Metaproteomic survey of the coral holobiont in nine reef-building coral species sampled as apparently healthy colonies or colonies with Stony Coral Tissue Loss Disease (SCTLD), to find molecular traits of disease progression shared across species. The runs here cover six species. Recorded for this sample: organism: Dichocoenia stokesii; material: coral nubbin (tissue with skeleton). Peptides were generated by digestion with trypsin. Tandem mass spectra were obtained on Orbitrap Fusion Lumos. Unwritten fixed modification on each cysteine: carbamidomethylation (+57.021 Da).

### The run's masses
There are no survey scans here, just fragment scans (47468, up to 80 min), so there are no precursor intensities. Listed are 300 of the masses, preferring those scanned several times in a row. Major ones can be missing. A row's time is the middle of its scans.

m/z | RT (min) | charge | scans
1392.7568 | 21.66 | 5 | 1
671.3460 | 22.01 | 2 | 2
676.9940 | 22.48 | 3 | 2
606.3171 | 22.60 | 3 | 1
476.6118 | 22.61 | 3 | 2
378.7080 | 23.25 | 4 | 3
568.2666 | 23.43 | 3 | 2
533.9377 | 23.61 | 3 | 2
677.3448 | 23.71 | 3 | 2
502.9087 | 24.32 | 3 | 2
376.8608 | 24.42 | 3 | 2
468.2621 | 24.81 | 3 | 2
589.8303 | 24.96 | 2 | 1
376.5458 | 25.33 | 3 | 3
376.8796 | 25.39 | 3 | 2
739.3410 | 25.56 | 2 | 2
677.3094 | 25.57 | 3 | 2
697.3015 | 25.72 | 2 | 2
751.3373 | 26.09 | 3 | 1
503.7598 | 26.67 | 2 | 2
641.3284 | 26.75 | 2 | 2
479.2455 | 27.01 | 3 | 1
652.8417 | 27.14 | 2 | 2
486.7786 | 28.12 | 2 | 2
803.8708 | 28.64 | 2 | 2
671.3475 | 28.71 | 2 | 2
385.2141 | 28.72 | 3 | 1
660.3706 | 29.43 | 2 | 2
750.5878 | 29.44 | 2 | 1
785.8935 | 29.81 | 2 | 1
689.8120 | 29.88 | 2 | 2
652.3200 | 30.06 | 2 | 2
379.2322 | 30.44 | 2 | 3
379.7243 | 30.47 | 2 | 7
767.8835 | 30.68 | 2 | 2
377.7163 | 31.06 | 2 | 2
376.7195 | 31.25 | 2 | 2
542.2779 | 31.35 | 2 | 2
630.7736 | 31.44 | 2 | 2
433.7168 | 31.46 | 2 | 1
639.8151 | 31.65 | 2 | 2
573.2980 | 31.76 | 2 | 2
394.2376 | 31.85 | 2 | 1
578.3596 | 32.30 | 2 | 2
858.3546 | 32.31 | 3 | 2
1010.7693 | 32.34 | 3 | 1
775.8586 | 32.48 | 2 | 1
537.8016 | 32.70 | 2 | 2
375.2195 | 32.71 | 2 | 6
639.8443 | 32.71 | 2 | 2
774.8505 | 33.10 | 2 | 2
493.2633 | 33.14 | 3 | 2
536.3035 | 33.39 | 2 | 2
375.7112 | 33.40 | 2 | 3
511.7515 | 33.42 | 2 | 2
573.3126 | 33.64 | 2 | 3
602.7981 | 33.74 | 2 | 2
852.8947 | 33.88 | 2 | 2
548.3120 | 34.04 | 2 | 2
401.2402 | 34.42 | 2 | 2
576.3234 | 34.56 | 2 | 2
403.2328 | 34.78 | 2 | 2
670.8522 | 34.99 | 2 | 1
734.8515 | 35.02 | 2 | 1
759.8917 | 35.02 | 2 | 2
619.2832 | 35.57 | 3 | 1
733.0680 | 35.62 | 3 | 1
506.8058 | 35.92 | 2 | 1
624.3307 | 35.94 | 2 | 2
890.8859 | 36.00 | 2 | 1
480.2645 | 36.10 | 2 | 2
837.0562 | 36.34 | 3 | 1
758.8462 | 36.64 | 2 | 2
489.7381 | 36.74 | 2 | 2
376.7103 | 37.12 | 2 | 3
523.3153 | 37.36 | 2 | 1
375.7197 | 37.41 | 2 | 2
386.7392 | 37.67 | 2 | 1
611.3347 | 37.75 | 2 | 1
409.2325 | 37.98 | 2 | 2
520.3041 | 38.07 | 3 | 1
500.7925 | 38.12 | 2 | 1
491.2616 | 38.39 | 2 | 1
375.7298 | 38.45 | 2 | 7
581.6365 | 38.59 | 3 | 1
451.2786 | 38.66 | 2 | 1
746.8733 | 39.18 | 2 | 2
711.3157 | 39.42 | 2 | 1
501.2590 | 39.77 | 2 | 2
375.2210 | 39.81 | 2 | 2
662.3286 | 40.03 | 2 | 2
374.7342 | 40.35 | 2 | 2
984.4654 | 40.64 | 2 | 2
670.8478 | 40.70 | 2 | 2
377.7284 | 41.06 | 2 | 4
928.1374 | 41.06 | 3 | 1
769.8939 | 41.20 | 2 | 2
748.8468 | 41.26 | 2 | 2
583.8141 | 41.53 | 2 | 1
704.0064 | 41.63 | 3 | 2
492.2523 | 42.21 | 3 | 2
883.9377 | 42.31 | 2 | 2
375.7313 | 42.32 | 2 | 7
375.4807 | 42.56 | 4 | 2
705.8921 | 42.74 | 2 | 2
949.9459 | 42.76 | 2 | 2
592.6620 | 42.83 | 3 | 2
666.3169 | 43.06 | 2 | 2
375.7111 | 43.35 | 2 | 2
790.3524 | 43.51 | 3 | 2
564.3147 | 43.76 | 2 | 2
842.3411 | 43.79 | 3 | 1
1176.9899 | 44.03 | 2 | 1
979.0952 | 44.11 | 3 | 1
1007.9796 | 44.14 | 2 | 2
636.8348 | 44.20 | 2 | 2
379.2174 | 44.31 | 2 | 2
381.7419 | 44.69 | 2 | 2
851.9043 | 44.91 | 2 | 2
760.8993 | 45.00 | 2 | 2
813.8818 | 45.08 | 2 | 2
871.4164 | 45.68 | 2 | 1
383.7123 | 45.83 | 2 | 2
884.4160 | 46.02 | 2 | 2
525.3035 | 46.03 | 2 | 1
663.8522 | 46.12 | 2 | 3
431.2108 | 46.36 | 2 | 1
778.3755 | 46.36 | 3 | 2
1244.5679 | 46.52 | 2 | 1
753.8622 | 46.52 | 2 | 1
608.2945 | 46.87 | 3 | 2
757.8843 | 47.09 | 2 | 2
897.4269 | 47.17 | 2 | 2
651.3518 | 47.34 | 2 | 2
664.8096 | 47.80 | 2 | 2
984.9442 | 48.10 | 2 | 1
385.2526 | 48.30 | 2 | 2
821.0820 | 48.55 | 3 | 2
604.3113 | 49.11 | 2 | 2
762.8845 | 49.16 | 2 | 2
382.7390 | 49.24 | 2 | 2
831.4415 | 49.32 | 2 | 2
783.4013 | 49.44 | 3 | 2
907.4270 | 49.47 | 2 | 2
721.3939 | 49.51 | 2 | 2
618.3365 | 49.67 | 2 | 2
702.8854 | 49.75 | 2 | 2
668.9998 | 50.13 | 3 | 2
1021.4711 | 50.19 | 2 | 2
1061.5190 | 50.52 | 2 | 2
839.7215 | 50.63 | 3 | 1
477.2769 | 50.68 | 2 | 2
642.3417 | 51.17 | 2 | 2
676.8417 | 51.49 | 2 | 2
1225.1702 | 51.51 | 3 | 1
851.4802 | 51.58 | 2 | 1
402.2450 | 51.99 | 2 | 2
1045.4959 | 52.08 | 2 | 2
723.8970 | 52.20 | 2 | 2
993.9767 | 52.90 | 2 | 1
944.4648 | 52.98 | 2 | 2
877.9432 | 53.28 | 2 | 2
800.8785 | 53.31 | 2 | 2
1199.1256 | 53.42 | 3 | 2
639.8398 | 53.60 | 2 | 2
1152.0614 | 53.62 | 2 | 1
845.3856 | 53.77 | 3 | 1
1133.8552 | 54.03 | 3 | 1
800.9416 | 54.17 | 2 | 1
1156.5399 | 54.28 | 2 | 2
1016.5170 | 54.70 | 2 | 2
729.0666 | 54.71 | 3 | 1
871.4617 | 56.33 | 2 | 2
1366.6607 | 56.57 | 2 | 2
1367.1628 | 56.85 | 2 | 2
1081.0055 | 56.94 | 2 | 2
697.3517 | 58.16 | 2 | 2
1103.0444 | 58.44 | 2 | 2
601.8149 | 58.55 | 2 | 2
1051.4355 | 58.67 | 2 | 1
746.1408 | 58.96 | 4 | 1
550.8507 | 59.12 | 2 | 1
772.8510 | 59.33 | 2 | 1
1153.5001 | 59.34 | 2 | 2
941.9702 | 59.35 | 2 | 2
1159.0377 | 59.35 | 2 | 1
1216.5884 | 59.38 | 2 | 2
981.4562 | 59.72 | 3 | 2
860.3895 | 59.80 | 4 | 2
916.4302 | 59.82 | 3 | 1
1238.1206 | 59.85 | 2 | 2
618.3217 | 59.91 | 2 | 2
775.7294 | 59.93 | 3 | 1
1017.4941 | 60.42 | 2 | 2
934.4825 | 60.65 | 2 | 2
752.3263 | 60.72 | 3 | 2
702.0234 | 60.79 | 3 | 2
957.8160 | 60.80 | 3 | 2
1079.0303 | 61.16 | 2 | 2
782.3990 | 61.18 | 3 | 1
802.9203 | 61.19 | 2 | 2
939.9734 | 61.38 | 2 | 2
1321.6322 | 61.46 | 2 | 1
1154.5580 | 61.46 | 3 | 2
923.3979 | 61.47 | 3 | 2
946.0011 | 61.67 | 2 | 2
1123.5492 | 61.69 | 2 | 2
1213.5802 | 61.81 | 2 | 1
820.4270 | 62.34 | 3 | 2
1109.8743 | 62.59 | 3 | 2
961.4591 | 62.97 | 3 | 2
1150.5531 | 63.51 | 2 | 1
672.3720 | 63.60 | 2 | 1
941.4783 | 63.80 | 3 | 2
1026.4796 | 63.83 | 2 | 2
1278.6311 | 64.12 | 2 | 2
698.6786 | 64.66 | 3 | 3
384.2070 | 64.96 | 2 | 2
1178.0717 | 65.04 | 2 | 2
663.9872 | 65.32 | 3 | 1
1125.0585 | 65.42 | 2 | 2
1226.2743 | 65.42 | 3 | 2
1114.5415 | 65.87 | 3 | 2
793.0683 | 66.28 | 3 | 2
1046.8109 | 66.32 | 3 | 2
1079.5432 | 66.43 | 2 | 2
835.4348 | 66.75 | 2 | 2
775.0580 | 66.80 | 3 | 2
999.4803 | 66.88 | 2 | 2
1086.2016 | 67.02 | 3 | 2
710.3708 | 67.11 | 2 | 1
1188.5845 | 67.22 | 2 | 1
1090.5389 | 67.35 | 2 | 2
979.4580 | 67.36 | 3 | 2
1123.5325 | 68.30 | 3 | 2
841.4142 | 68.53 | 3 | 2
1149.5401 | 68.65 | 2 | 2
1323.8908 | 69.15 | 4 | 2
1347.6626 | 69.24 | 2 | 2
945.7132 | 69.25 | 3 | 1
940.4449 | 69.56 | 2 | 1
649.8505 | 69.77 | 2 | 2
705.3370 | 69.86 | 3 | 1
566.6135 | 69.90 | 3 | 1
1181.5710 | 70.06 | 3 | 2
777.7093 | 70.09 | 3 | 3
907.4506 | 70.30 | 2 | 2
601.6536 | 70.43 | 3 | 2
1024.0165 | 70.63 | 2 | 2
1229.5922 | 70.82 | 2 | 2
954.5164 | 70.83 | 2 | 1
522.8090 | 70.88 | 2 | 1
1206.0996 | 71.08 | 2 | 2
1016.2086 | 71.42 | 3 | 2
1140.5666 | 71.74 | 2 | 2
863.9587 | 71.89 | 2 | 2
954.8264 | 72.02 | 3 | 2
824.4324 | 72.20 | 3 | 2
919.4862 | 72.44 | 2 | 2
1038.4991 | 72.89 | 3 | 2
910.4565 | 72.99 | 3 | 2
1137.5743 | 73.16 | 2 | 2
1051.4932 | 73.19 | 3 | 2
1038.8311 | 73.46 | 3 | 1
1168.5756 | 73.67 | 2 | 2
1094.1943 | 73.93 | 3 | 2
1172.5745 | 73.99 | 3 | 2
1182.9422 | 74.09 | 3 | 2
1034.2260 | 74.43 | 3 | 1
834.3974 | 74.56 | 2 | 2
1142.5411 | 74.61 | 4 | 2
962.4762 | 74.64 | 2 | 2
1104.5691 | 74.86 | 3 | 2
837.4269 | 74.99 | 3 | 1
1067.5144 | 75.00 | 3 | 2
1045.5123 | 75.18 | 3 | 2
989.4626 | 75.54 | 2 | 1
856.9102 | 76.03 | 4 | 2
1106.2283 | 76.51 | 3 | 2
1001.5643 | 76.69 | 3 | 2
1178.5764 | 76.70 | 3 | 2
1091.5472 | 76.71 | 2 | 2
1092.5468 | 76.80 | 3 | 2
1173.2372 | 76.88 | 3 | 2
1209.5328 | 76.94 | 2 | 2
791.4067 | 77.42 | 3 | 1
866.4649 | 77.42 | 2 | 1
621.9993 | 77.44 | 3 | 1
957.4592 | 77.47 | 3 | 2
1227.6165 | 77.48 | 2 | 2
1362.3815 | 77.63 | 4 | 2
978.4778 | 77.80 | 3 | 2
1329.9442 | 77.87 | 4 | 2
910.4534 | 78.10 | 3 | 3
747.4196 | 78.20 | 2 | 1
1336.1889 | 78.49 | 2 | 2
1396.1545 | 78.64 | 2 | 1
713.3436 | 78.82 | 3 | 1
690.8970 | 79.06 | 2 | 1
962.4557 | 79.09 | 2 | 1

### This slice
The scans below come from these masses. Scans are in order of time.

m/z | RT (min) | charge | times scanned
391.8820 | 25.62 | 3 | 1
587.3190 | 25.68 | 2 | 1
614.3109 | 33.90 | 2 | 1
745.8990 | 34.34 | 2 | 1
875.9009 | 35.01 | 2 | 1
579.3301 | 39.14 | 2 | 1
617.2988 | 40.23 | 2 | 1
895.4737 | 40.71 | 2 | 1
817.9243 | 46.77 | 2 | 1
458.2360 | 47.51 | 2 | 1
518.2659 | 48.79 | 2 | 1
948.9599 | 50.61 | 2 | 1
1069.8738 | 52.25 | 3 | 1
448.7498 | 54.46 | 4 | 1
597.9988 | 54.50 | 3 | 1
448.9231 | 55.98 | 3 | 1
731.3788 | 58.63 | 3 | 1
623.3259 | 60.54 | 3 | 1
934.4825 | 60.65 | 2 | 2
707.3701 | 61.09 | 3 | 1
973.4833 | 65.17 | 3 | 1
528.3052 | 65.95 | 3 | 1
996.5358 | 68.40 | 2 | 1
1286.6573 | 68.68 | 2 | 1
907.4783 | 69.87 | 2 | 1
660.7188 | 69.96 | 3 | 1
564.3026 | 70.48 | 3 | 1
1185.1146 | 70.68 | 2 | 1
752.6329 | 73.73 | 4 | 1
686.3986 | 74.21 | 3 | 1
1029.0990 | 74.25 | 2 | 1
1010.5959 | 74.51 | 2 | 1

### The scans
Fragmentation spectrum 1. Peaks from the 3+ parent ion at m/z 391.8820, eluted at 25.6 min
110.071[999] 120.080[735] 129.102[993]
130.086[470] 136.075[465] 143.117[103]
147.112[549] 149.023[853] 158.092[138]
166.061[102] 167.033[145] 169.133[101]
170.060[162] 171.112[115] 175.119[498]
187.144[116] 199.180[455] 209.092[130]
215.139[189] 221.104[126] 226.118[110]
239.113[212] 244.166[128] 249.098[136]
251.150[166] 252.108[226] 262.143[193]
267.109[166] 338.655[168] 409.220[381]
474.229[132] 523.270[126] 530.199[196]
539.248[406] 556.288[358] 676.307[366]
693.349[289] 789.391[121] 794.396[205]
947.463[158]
Peak annotations: 110.071: H immonium | 129.102: y1-H2O | 147.112: y1 | 130.086: y1-NH3 | 136.075: Y immonium | 199.180: a2 | 539.248: y4 | 409.220: GTLH internal | 676.307: y5 | 530.199: HNYD internal | 262.143: y2 | 338.655: y5(2+) | 947.463: y8 | 474.229: y8(2+) | 789.391: y6
Proposed peptides:
* IIGTLHNYDK (confidence 0.99)

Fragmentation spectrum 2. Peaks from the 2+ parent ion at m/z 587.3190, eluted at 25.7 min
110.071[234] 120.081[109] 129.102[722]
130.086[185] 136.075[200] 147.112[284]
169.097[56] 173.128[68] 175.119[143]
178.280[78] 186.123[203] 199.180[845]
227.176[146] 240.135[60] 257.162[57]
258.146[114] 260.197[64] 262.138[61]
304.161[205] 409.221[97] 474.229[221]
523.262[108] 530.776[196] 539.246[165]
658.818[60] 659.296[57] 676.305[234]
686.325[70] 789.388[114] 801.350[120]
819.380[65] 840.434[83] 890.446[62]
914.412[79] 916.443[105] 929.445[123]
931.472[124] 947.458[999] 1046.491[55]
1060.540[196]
The same neutral mass as scan 1, in a different charge state and at about the same time. Recurring here: that scan's y1, y2, y4, y5, y6, y8 and y8(2+).
Peak annotations: 947.458: y8 | 199.180: a2 | 129.102: y1-H2O | 147.112: y1 | 676.305: y5 | 110.071: H immonium | 474.229: y8(2+) | 136.075: Y immonium | 530.776: y9(2+) | 1060.540: y9 | 130.086: y1-NH3 | 539.246: y4 | 227.176: b2 | 929.445: y8-H2O | 789.388: y6 | 409.221: GTLH internal | 890.446: y7 | 262.138: y2
Proposed peptides:
* IIGTLHNYDK (confidence 0.99)

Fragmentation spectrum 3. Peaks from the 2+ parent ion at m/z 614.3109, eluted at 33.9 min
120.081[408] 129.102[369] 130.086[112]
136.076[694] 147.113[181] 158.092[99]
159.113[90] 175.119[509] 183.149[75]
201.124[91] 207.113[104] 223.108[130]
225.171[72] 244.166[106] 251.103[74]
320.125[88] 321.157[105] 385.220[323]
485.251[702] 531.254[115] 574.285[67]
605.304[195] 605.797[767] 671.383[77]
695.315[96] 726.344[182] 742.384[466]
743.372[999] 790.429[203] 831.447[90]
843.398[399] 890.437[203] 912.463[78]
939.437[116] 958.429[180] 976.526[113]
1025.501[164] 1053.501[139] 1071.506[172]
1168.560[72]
Peak annotations: 743.372: b7 | 605.797: prec-NH3(2+) | 485.251: y3 | 136.076: Y immonium | 175.119: y1 | 120.081: F immonium | 843.398: y7 | 385.220: b3 | 890.437: b8 | 605.304: prec-H2O(2+) | 726.344: b7-NH3 | 958.429: y8 | 1071.506: y9 | 1025.501: a9 | 1053.501: b9 | 321.157: y2-NH3 | 158.092: y1-NH3
Proposed peptides:
* RLDGSVDFYR (confidence 0.99)

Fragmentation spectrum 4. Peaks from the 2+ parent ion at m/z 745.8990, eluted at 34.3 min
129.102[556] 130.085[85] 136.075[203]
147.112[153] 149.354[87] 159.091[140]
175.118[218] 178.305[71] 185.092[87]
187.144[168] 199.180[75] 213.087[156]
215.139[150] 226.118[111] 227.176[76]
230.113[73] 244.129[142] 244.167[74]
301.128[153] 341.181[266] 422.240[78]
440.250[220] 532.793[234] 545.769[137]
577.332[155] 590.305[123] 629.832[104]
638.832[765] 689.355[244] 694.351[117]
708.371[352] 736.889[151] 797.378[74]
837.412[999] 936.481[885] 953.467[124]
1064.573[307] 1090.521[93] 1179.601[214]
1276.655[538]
Peak annotations: 837.412: y7 | 936.481: y8 | 638.832: y11(2+) | 1276.655: y11 | 708.371: y6 | 1064.573: y9 | 341.181: PDK internal | 689.355: y12(2+) | 532.793: y9(2+) | 440.250: PDKV internal | 175.118: y1 | 1179.601: y10 | 187.144: a2 | 213.087: PD internal | 577.332: y5 | 736.889: prec-H2O(2+) | 215.139: b2 | 244.129: DK internal | 590.305: y10(2+) | 629.832: y11-H2O(2+) | 185.092: PD-CO internal
Proposed peptides:
* LTPDKVEMSTLTR (confidence 0.99)
Likely also present: GGWVHGVSFSASGNK, 2+, precursor 745.36. Ions: 147.112: y1 | 301.128: b3 | 797.378: y8 | 953.467: y10 | 1090.521: y11

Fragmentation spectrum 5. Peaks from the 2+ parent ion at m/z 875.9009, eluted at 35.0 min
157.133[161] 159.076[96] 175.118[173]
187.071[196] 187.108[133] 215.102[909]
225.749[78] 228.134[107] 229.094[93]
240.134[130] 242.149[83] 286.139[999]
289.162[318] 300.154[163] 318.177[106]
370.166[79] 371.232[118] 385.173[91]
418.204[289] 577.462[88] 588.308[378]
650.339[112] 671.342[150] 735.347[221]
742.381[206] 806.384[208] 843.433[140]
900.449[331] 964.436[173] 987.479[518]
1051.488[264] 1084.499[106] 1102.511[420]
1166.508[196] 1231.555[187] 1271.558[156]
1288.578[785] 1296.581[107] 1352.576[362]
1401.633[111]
Peak annotations: 286.139: b3 | 215.102: b2 | 1288.578: y13-CH4SO | 987.479: y10-CH4SO | 1102.511: y11-CH4SO | 588.308: y5 | 1352.576: y13 | 900.449: y9-CH4SO | 289.162: y2 | 1051.488: y10 | 735.347: y6 | 806.384: y7 | 742.381: y7-CH4SO | 187.071: DA internal | 1166.508: y11 | 1231.555: y12-CH4SO | 964.436: y9 | 175.118: y1 | 300.154: DAL internal | 671.342: y6-CH4SO | 843.433: y8-CH4SO | 187.108: a2 | 159.076: GT internal | 242.149: ALG internal
Proposed peptides:
* VDALGEDSGTAM[+15.9949]GVE[+14.0157]NR (confidence 0.50)

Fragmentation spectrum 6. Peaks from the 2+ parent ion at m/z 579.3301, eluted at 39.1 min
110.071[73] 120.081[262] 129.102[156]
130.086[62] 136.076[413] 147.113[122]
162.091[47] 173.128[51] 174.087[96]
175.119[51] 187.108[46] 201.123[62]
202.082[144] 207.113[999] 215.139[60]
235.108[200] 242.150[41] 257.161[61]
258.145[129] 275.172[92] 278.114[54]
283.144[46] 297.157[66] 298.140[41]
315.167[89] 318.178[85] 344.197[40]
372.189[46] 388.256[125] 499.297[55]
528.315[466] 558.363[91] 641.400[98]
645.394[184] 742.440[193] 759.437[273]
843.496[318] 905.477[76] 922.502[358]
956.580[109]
Peak annotations: 528.315: y6 | 843.496: y9 | 129.102: y1-H2O | 202.082: b2 | 147.113: y1 | 956.580: y10 | 641.400: y7 | 174.087: a2 | 315.167: b3 | 318.178: y4 | 297.157: b3-H2O | 130.086: y1-NH3 | 187.108: y2-NH3 | 298.140: b3-NH3
Proposed peptides:
* NSLTTLPLGGGK (confidence 0.99)

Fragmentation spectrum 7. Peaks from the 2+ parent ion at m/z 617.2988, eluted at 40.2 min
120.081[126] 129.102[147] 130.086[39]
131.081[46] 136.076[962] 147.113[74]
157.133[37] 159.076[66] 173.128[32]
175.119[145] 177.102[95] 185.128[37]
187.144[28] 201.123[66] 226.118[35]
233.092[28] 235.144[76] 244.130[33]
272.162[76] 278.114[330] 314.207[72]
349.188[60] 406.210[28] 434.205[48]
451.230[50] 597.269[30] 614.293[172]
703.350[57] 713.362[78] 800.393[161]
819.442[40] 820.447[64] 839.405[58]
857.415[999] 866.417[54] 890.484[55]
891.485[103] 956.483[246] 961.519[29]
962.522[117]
Peak annotations: 857.415: y7 | 136.076: Y immonium | 278.114: b3 | 956.483: y8 | 614.293: y4 | 800.393: y6 | 175.119: y1 | 120.081: F immonium | 713.362: y5 | 839.405: y7-H2O | 451.230: y3 | 434.205: b5 | 226.118: VGS-H2O internal | 244.130: VGS internal | 597.269: y4-NH3 | 406.210: a5
Proposed peptides:
* GGYVGSVYFER (confidence 0.99)
Likely also present: SALAATEELSIK, 2+, precursor 616.84. Ions: 147.113: y1 | 159.076: b2 | 272.162: b3 | 819.442: y7 | 890.484: y8 | 961.519: y9

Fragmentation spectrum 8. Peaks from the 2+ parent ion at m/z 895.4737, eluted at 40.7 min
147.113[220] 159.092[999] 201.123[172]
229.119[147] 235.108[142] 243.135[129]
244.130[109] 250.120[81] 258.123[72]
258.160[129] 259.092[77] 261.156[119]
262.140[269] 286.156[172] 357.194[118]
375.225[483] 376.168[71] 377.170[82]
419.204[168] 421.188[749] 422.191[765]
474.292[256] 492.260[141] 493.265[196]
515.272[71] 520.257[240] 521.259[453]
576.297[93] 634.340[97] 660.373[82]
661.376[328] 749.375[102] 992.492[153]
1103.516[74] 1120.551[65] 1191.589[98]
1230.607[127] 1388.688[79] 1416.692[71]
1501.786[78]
Peak annotations: none
Proposed peptides: not identified

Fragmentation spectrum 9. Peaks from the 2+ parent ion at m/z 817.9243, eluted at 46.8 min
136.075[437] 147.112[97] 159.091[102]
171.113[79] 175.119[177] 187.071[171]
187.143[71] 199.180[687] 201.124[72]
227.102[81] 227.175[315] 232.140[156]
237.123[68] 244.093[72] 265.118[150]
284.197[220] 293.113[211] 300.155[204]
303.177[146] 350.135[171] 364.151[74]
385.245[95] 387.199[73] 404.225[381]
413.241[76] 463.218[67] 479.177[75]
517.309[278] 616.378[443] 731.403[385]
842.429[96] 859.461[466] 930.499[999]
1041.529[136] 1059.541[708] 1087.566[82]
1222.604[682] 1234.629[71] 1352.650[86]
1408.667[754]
Peak annotations: 930.499: y9 | 1408.667: y13 | 1059.541: y10 | 199.180: a2 | 1222.604: y11 | 859.461: y8 | 616.378: y6 | 136.075: Y immonium | 731.403: y7 | 404.225: y4 | 227.175: b2 | 517.309: y5 | 284.197: b3 | 293.113: EY internal | 300.155: LGE internal | 175.119: y1 | 187.071: GE internal | 350.135: GEY internal | 232.140: y2 | 265.118: EY-CO internal | 303.177: y3 | 1041.529: y10-H2O | 842.429: y8-NH3 | 385.245: a4 | 171.113: LG internal | 413.241: b4 | 479.177: GEYE internal | 364.151: YEA internal | 387.199: y4-NH3 | 244.093: QD internal | 463.218: LGEY internal
Proposed peptides:
* LLGEYEAQDVITAGR (confidence 0.99)

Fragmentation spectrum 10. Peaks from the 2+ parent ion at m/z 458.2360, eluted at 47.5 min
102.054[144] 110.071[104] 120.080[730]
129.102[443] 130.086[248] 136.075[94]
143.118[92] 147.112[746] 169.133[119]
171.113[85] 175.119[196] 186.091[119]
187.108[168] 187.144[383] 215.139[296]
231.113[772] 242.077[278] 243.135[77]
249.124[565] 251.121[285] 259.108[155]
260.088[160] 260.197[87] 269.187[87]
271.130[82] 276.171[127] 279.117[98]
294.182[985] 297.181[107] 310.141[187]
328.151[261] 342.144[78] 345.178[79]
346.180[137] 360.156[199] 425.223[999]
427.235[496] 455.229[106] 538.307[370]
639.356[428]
Peak annotations: 425.223: y3 | 294.182: y2 | 147.112: y1 | 120.080: F immonium | 249.124: a2 | 129.102: y1-H2O | 639.356: y5 | 187.144: TI-CO internal | 538.307: y4 | 215.139: TI internal | 251.121: MF-CO internal | 130.086: y1-NH3 | 360.156: b3-H2O | 259.108: b2-H2O | 102.054: a1 | 346.180: TIM internal | 276.171: y2-H2O | 279.117: MF internal
Proposed peptides:
* EFTIMFK (confidence 0.99)

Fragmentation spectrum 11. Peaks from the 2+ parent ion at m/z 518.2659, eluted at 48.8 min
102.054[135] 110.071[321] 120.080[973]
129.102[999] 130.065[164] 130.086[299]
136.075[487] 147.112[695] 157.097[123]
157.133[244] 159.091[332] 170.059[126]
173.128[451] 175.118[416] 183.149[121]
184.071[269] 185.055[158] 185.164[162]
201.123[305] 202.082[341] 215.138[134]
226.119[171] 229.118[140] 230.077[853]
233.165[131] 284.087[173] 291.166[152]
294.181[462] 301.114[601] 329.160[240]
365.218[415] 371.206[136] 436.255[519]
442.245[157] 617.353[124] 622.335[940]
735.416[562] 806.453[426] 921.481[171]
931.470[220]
Peak annotations: 129.102: y1-H2O | 120.080: F immonium | 622.335: y5 | 230.077: b2 | 147.112: y1 | 301.114: b3 | 735.416: y6 | 436.255: y4 | 294.181: y2 | 806.453: y7 | 365.218: y3 | 202.082: a2 | 159.091: W immonium | 130.086: y1-NH3 | 329.160: WAA internal | 284.087: b3-NH3 | 921.481: y8 | 442.245: ALWA internal | 371.206: ALW internal
Proposed peptides:
* NDALWAAFK (confidence 0.99)

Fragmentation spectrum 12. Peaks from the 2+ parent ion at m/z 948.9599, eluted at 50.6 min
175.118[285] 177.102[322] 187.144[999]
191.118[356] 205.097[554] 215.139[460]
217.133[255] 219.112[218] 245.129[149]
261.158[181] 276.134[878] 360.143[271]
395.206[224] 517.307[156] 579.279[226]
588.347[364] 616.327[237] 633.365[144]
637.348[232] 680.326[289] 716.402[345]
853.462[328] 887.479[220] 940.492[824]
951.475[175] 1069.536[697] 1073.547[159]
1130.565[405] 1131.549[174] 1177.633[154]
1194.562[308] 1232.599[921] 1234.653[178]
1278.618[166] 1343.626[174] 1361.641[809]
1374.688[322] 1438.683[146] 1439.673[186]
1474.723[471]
Peak annotations: 1232.599: y11 | 276.134: b3 | 940.492: y9 | 1361.641: y12 | 1069.536: y10 | 205.097: b2 | 1474.723: y13 | 588.347: y6 | 191.118: FA-CO internal | 716.402: y7 | 853.462: y8 | 177.102: a2 | 175.118: y1 | 219.112: FA internal | 261.158: FL internal | 1343.626: y12-H2O | 517.307: y5
Proposed peptides:
* GFAFLEYESHQAASLAR (confidence 0.90)

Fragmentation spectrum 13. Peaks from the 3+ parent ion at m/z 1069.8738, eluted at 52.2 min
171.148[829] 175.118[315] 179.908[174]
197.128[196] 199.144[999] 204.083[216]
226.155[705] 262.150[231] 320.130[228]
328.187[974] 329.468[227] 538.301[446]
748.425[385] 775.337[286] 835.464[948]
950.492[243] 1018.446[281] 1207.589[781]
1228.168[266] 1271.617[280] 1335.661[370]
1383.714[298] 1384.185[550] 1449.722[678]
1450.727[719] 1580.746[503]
Peak annotations: none
Proposed peptides: unidentified

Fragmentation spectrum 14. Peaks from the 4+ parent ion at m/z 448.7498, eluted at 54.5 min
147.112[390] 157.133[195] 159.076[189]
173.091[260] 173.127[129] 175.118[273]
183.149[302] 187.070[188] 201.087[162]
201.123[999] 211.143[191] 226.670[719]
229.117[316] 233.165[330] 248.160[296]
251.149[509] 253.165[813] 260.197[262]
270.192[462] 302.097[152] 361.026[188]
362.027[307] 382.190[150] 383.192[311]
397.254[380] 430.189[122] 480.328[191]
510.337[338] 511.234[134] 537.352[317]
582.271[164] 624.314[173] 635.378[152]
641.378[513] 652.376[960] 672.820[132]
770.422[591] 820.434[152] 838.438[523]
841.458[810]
Peak annotations: 201.123: DL-CO internal | 652.376: b6 | 253.165: b2-NH3 | 841.458: y7 | 770.422: y6 | 838.438: b8 | 641.378: y5 | 251.149: LH internal | 270.192: b2 | 147.112: y1 | 397.254: y3 | 510.337: y4 | 537.352: b5 | 229.117: DL internal | 383.192: PLGD internal | 183.149: PL-CO internal | 175.118: b3-H2O(2+) | 260.197: y2 | 173.091: AE-CO internal | 480.328: b4 | 211.143: PL internal | 159.076: DA-CO internal | 187.070: DA internal | 201.087: AE internal | 302.097: DAD internal | 820.434: b8-H2O | 382.190: MLH internal | 511.234: EMLH internal
Proposed peptides:
* LRPLGDADLAEMLHLK (confidence 0.99)

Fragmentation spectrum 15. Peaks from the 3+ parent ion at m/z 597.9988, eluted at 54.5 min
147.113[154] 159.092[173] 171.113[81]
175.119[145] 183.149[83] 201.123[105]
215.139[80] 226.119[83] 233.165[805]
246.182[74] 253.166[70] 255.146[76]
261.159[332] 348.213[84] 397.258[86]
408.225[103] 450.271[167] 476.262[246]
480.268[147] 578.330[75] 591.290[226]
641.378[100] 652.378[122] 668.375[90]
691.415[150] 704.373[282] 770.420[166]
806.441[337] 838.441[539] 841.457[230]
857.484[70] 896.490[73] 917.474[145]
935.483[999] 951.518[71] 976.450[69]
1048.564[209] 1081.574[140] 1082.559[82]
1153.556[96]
Same neutral mass as scan 14, at another charge and at about the same time. The peaks in common include scan 14's b6, b8, y1, y3, y5, y6 and y7.
Peak annotations: 838.441: b8 | 704.373: y13-H2O(2+) | 476.262: b9(2+) | 841.457: y7 | 770.420: y6 | 147.113: y1 | 175.119: b3-H2O(2+) | 652.378: b6 | 641.378: y5 | 397.258: y3 | 896.490: prec(2+) | 951.518: b9 | 253.166: b2-NH3
Proposed peptides:
* LRPLGDADLAEMLHLK (confidence 0.90)
Likely also present: FLEDLQGFVK, 2+, precursor 598.32. Ions: 246.182: y2 | 261.159: b2 | 450.271: y4 | 578.330: y5 | 691.415: y6 | 806.441: y7 | 935.483: y8 | 1048.564: y9

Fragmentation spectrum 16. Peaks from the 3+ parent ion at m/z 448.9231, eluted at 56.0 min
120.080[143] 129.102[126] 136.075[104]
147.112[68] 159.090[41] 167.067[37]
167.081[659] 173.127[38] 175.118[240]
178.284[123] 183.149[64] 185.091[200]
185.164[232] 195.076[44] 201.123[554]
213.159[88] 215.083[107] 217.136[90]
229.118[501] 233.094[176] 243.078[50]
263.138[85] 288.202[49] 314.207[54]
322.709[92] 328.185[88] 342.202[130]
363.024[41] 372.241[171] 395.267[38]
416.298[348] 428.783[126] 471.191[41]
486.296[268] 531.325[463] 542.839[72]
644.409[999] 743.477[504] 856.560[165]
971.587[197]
Peak annotations: 644.409: y5 | 201.123: ID-CO internal | 743.477: y6 | 229.118: ID internal | 531.325: y4 | 416.298: y3 | 486.296: y8(2+) | 175.118: y1 | 185.164: LV-CO internal | 971.587: y8 | 233.094: a2 | 372.241: y6(2+) | 856.560: y7 | 342.202: IDL internal | 428.783: y7(2+) | 322.709: y5(2+) | 213.159: LV internal | 328.185: DLV internal | 542.839: y9(2+) | 243.078: b2-H2O | 288.202: y2 | 471.191: b4-H2O
Proposed peptides:
* EMIDLVLDKLR (confidence 0.99)

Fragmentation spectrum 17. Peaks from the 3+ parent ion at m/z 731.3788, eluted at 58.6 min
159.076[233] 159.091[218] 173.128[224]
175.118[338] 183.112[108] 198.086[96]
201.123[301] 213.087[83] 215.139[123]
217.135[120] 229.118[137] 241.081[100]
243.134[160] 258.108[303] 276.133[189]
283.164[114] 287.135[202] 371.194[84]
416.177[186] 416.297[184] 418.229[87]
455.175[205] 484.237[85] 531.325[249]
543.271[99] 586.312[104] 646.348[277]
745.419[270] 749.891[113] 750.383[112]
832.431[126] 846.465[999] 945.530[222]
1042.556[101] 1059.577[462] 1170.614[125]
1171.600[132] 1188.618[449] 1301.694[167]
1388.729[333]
Peak annotations: none
Proposed peptides: none found

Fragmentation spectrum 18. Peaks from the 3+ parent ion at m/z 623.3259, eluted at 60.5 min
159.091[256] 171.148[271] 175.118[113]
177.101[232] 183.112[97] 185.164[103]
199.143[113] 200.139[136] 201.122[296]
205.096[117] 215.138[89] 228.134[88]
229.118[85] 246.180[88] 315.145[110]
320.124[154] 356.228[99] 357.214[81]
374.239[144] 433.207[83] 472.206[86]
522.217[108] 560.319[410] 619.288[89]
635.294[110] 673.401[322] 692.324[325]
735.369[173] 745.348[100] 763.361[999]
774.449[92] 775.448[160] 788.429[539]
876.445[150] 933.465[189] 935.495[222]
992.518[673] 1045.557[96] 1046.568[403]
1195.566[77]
Peak annotations: 763.361: b7 | 992.518: y8 | 788.429: y6 | 560.319: y4 | 692.324: b6 | 673.401: y5 | 201.122: DI-CO internal | 159.091: W immonium | 177.101: GF-CO internal | 935.495: y7 | 933.465: b9 | 735.369: a7 | 320.124: GFD internal | 876.445: b8 | 374.239: y3 | 200.139: QV-CO internal | 205.096: GF internal | 315.145: WQ internal | 522.217: b4 | 745.348: b7-H2O | 356.228: y3-H2O | 246.180: y2 | 228.134: QV internal | 229.118: DI internal | 433.207: IGFD internal | 357.214: y3-NH3 | 1195.566: b11
Proposed peptides:
* KYDDIGAIGFDLWQVK (confidence 0.99)

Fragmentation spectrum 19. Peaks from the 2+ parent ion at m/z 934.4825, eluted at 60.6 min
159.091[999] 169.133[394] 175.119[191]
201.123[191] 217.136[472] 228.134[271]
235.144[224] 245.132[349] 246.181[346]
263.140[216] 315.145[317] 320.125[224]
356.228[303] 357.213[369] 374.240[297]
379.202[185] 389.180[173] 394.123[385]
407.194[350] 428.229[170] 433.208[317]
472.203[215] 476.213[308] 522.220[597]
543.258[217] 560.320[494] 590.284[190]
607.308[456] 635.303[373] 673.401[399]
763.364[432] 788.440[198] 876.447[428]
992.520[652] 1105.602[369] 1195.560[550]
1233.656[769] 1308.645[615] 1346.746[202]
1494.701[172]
The same neutral mass as scan 18, at another charge and at about the same time. Recurring here: that scan's b8, b11, y2, y3, y4, y5, y6 and y8.
Peak annotations: 159.091: W immonium | 1233.656: y11 | 992.520: y8 | 1308.645: b12 | 522.220: b4 | 1195.560: b11 | 560.320: y4 | 607.308: a5 | 763.364: b7 | 876.447: b8 | 673.401: y5 | 394.123: YDD internal | 635.303: b5 | 1105.602: y9 | 357.213: y3-NH3 | 407.194: b3 | 246.181: y2 | 433.208: IGFD internal | 315.145: WQ internal | 356.228: y3-H2O | 374.240: y3 | 228.134: QV internal | 320.125: GFD internal | 543.258: DLWQ internal | 1346.746: y12 | 788.440: y6 | 379.202: a3 | 389.180: b3-H2O | 428.229: LWQ internal
Proposed peptides:
* KYDDIGAIGFDLWQVK (confidence 0.99)

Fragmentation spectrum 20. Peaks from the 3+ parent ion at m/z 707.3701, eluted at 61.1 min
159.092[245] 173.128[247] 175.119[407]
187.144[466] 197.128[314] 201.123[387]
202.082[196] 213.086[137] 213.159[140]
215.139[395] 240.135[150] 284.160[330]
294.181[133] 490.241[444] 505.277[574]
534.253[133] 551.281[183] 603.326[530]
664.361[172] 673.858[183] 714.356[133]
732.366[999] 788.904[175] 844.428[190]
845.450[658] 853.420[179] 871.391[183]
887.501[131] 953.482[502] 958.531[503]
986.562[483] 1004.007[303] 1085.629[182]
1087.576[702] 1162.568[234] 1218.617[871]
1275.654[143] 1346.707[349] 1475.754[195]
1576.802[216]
Peak annotations: 732.366: y5 | 1087.576: y8 | 845.450: y6 | 603.326: y4 | 958.531: y7 | 490.241: y3 | 175.119: y1 | 201.123: SL internal | 1004.007: y16(2+) | 173.128: SL-CO internal | 159.092: W immonium | 1162.568: b10 | 1275.654: b11 | 714.356: y5-H2O
Proposed peptides:
* LASLE[+14.0157]TEKM[+15.9949]ELLELWER (confidence 0.35)
* LASLETE[+14.0157]KM[+15.9949]ELLELWER (confidence 0.35)
* LASLETEK[+14.0157]M[+15.9949]ELLELWER (confidence 0.10)
The doubt is over which residue is modified.

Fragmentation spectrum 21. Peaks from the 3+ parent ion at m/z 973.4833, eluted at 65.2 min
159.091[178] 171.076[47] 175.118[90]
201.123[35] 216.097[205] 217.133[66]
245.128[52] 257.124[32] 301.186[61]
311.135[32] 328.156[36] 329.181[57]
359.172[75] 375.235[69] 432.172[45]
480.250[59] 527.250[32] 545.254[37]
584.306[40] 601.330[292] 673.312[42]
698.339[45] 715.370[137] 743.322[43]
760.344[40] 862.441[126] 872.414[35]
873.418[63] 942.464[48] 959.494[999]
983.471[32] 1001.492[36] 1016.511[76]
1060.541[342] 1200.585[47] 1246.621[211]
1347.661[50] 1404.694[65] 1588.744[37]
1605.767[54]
Peak annotations: none
Proposed peptides: unassigned

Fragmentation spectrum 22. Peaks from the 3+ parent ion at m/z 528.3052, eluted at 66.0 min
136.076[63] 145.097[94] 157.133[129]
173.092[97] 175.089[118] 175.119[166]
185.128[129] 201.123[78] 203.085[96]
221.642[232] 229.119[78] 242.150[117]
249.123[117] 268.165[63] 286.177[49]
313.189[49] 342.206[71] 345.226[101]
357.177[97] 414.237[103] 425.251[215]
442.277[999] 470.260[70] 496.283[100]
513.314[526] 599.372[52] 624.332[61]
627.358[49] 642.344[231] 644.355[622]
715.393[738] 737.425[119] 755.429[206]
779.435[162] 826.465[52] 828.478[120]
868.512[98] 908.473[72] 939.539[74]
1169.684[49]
Peak annotations: 442.277: y4 | 715.393: y7 | 644.355: y6 | 513.314: y5 | 221.642: y4(2+) | 642.344: b6 | 425.251: y4-NH3 | 755.429: b7 | 175.119: y1 | 157.133: AL-CO internal | 185.128: AL internal | 828.478: y8 | 737.425: b7-H2O | 175.089: AM-CO internal | 242.150: LQ internal | 414.237: b4 | 345.226: y3 | 496.283: y5-NH3 | 868.512: b8 | 357.177: QLD internal | 173.092: b2 | 203.085: AM internal | 145.097: a2 | 229.119: LD internal | 201.123: LD-CO internal | 939.539: b9 | 470.260: LQLD internal | 268.165: b3-H2O | 624.332: b6-H2O | 1169.684: y11 | 286.177: b3 | 313.189: ALQ internal
Proposed peptides:
* TALQLDLLAMAPGLR (confidence 0.99)

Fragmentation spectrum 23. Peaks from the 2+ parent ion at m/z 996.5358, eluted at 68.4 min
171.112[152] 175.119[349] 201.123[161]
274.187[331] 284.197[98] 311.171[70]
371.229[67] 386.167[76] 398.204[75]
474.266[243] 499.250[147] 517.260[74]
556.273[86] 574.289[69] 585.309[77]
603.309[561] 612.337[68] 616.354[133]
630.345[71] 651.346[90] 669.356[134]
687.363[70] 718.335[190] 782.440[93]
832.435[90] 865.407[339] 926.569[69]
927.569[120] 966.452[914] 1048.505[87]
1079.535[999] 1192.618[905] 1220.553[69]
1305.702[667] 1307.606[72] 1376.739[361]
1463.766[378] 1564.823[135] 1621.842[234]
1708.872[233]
Peak annotations: 1079.535: y9 | 966.452: y8 | 1192.618: y10 | 1305.702: y11 | 603.309: y5 | 1463.766: y13 | 1376.739: y12 | 175.119: y1 | 865.407: y7 | 274.187: y2 | 474.266: y4 | 1621.842: y15 | 1708.872: y16 | 718.335: y6 | 201.123: LS internal | 171.112: b2 | 1564.823: y14 | 669.356: b8-H2O | 284.197: b3 | 782.440: b9-H2O | 687.363: b8 | 371.229: b4
Proposed peptides:
* GILSGTSALLLTFDEAEVR (confidence 0.99)

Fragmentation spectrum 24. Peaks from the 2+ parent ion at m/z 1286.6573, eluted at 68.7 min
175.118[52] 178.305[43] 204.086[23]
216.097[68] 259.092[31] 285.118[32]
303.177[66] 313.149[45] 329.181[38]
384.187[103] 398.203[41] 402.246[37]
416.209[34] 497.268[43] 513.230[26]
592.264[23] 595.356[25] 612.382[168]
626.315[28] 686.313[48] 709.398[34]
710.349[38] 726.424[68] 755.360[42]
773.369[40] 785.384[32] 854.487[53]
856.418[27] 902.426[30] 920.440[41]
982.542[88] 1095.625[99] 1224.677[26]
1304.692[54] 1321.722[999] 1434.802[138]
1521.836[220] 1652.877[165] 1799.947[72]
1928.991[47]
Peak annotations: none
Proposed peptides: none found

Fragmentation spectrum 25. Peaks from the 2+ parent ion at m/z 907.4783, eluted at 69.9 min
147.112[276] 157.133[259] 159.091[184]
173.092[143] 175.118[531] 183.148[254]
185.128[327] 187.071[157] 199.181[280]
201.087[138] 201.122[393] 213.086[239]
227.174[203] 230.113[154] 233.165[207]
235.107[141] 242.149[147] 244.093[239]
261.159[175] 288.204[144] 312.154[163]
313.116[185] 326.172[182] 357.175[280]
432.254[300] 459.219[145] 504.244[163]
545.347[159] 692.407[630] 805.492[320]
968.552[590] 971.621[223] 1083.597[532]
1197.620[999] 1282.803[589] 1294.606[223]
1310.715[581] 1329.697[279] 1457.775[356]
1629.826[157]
Peak annotations: 1197.620: y10 | 692.407: y6 | 968.552: y8 | 1310.715: y11 | 175.118: y1 | 201.122: TV internal | 1457.775: y12 | 185.128: b2 | 805.492: y7 | 432.254: y4 | 357.175: b4 | 157.133: a2 | 244.093: AGD internal | 233.165: FL-CO internal | 261.159: FL internal | 504.244: b5 | 1629.826: y14 | 242.149: b3
Proposed peptides:
* LAGDFLNDYLFLTVGR (confidence 0.99)

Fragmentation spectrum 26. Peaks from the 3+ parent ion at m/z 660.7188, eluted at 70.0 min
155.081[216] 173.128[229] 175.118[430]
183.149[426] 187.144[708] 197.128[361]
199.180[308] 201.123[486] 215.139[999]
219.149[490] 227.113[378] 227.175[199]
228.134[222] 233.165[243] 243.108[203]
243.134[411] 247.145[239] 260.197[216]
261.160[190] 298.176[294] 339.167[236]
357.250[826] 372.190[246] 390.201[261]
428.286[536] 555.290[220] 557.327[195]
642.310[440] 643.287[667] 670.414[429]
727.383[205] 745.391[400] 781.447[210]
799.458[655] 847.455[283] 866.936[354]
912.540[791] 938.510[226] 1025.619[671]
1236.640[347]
Peak annotations: 215.139: a2 | 357.250: y3 | 912.540: y8 | 1025.619: y9 | 799.458: y7 | 428.286: y4 | 670.414: y6 | 243.134: b2 | 745.391: b6 | 199.180: IL-CO internal | 390.201: b3 | 372.190: b3-H2O | 233.165: IF-CO internal | 228.134: LN internal | 260.197: y2 | 781.447: y7-H2O | 727.383: b6-H2O | 243.108: NQ internal | 227.175: IL internal | 557.327: y5 | 261.160: IF internal
Proposed peptides:
* EIFLNQPILLELEAPLK (confidence 0.99)

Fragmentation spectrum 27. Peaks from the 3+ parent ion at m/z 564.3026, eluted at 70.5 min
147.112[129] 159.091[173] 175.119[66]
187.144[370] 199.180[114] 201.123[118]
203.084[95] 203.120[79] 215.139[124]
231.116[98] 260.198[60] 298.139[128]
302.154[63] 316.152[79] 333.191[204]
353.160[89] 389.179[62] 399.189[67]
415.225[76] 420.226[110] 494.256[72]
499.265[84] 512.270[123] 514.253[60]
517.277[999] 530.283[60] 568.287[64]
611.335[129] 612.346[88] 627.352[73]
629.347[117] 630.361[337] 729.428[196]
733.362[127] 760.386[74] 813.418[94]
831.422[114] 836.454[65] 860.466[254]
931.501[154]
Peak annotations: 517.277: y4 | 187.144: a2 | 630.361: y5 | 860.466: y7 | 333.191: y2 | 729.428: y6 | 159.091: W immonium | 931.501: y8 | 147.112: y1 | 611.335: b6-H2O | 298.139: LDS-H2O internal | 215.139: b2 | 512.270: b5-H2O | 201.123: SL internal | 629.347: b6 | 831.422: b8 | 420.226: y3 | 231.116: VM internal | 203.084: MA internal | 813.418: b8-H2O | 612.346: y5-H2O | 499.265: y4-H2O | 203.120: VM-CO internal | 316.152: LDS internal | 760.386: b7 | 399.189: b4-H2O | 302.154: VMA internal | 530.283: b5
Proposed peptides:
* TLDSLVMAMVIPSWK (confidence 0.99)

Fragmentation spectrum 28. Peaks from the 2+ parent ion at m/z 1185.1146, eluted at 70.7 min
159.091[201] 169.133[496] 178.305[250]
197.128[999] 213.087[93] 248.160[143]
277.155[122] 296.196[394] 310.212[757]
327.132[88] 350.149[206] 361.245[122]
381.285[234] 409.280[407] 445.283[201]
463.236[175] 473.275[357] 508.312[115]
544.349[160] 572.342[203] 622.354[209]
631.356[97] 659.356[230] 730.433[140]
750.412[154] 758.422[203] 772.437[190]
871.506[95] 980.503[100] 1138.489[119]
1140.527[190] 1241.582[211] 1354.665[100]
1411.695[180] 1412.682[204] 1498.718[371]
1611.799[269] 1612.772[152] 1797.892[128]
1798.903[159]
Peak annotations: 197.128: b2 | 310.212: PVL internal | 169.133: a2 | 409.280: b4 | 296.196: b3 | 1498.718: y13 | 473.275: PVLY internal | 1611.799: y14 | 381.285: a4 | 659.356: PVLYW internal | 1241.582: y10 | 622.354: y5 | 350.149: YW internal | 758.422: b6 | 572.342: b5 | 159.091: W immonium | 1140.527: y9 | 772.437: PVLYWL internal | 1411.695: y12 | 463.236: LYW internal | 544.349: a5 | 1798.903: y15 isotope | 750.412: y6 | 248.160: y2 | 1797.892: y15 | 277.155: LY internal | 361.245: y3 | 508.312: y4 | 1354.665: y11 | 980.503: y8 | 871.506: b7
Proposed peptides:
* VPVLYWLSGLTCTEQNFITK (confidence 0.99)

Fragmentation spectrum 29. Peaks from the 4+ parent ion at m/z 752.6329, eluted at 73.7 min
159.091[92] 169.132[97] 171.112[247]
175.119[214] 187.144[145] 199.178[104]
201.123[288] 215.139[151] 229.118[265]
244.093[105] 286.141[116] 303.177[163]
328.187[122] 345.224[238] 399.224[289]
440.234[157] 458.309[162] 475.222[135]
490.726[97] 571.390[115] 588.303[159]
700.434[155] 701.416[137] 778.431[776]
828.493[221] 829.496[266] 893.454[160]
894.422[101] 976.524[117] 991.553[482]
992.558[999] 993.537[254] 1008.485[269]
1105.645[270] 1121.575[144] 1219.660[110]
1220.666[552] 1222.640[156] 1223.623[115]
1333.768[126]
Peak annotations: none
Proposed peptides: not identified

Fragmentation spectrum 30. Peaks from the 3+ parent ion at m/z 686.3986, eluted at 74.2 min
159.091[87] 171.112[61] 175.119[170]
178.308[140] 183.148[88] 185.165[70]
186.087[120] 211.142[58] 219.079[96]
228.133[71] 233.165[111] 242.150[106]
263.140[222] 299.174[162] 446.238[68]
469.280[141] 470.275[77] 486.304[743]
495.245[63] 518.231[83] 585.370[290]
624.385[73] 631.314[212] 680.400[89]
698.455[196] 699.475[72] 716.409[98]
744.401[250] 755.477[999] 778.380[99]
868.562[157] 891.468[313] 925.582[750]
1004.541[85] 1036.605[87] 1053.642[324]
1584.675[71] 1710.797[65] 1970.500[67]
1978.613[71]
Peak annotations: 755.477: y7 | 925.582: y9 | 486.304: y4 | 1053.642: y10 | 891.468: b8 | 585.370: y5 | 744.401: b7 | 631.314: b6 | 698.455: y6 | 175.119: y1 | 299.174: IQG internal | 868.562: y8 | 469.280: y4-NH3 | 186.087: QG internal | 242.150: IQ internal | 219.079: b2 | 680.400: prec-H2O(3+) | 1036.605: y10-NH3 | 1004.541: b9 | 518.231: b5 | 228.133: GLG internal | 446.238: FIQG internal | 171.112: GL internal
Proposed peptides:
* M[+15.9949]AEGLLLFIQGLGLVPTLR (confidence 0.99)

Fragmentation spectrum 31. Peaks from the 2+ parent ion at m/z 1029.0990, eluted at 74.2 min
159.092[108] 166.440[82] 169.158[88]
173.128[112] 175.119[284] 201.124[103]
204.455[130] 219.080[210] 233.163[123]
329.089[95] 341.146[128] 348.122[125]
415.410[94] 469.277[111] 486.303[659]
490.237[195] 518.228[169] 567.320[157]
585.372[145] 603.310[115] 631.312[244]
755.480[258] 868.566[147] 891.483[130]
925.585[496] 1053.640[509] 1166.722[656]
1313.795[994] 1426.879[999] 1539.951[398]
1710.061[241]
Same neutral mass as scan 30, in a different charge state and at about the same time. Recurring here: that scan's b6, y1, y4, y5, y7, y8, y9 and y10.
Peak annotations: 1426.879: y13 | 1313.795: y12 | 486.303: y4 | 1166.722: y11 | 1053.640: y10 | 925.585: y9 | 1539.951: y14 | 175.119: y1 | 755.480: y7 | 631.312: b6 | 1710.061: y16 | 219.080: b2 | 518.228: b5 | 868.566: y8 | 585.372: y5 | 341.146: b4-CH4SO | 348.122: b3 | 469.277: y4-NH3
Proposed peptides:
* M[+15.9949]AEGLLLFIQGLGLVPTLR (confidence 0.99)

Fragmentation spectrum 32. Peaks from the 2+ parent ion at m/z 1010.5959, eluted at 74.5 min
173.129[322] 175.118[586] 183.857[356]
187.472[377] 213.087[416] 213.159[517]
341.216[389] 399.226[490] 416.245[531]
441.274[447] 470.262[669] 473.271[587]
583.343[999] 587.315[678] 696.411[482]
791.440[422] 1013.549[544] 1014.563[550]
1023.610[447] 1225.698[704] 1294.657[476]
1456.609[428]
Peak annotations: 583.343: b6 | 1225.698: y12 | 587.315: y6 | 473.271: y5 | 1013.549: y10 | 416.245: y4 | 213.159: VL internal | 399.226: y4-NH3 | 441.274: b4 | 341.216: LVQ internal
Proposed peptides:
* LDVLAALVLVQNALNGPATK (confidence 0.90)

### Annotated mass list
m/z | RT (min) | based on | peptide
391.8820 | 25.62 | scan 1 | IIGTLHNYDK
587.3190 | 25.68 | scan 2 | IIGTLHNYDK
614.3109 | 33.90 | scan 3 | RLDGSVDFYR
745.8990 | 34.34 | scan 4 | LTPDKVEMSTLTR
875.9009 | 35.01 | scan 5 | VDALGEDSGTAM[+15.9949]GVE[+14.0157]NR (only a guess)
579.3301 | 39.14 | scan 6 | NSLTTLPLGGGK
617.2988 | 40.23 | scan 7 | GGYVGSVYFER
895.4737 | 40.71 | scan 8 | unknown
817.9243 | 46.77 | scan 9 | LLGEYEAQDVITAGR
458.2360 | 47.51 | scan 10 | EFTIMFK
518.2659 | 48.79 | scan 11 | NDALWAAFK
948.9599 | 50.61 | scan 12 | GFAFLEYESHQAASLAR
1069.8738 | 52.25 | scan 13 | unknown
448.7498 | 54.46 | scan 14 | LRPLGDADLAEMLHLK
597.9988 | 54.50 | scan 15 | LRPLGDADLAEMLHLK
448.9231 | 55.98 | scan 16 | EMIDLVLDKLR
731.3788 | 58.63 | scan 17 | unknown
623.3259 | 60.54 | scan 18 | KYDDIGAIGFDLWQVK
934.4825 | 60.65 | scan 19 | KYDDIGAIGFDLWQVK
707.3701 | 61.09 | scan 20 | LASLE[+14.0157]TEKM[+15.9949]ELLELWER (site uncertain)
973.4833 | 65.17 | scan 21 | unknown
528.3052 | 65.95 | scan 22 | TALQLDLLAMAPGLR
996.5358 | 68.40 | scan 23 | GILSGTSALLLTFDEAEVR
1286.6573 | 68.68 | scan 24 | unknown
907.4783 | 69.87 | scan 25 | LAGDFLNDYLFLTVGR
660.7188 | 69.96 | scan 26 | EIFLNQPILLELEAPLK
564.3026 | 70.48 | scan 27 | TLDSLVMAMVIPSWK
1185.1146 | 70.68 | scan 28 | VPVLYWLSGLTCTEQNFITK
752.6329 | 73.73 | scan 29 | unknown
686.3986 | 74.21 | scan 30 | M[+15.9949]AEGLLLFIQGLGLVPTLR
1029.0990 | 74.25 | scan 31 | M[+15.9949]AEGLLLFIQGLGLVPTLR
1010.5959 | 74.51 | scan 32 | LDVLAALVLVQNALNGPATK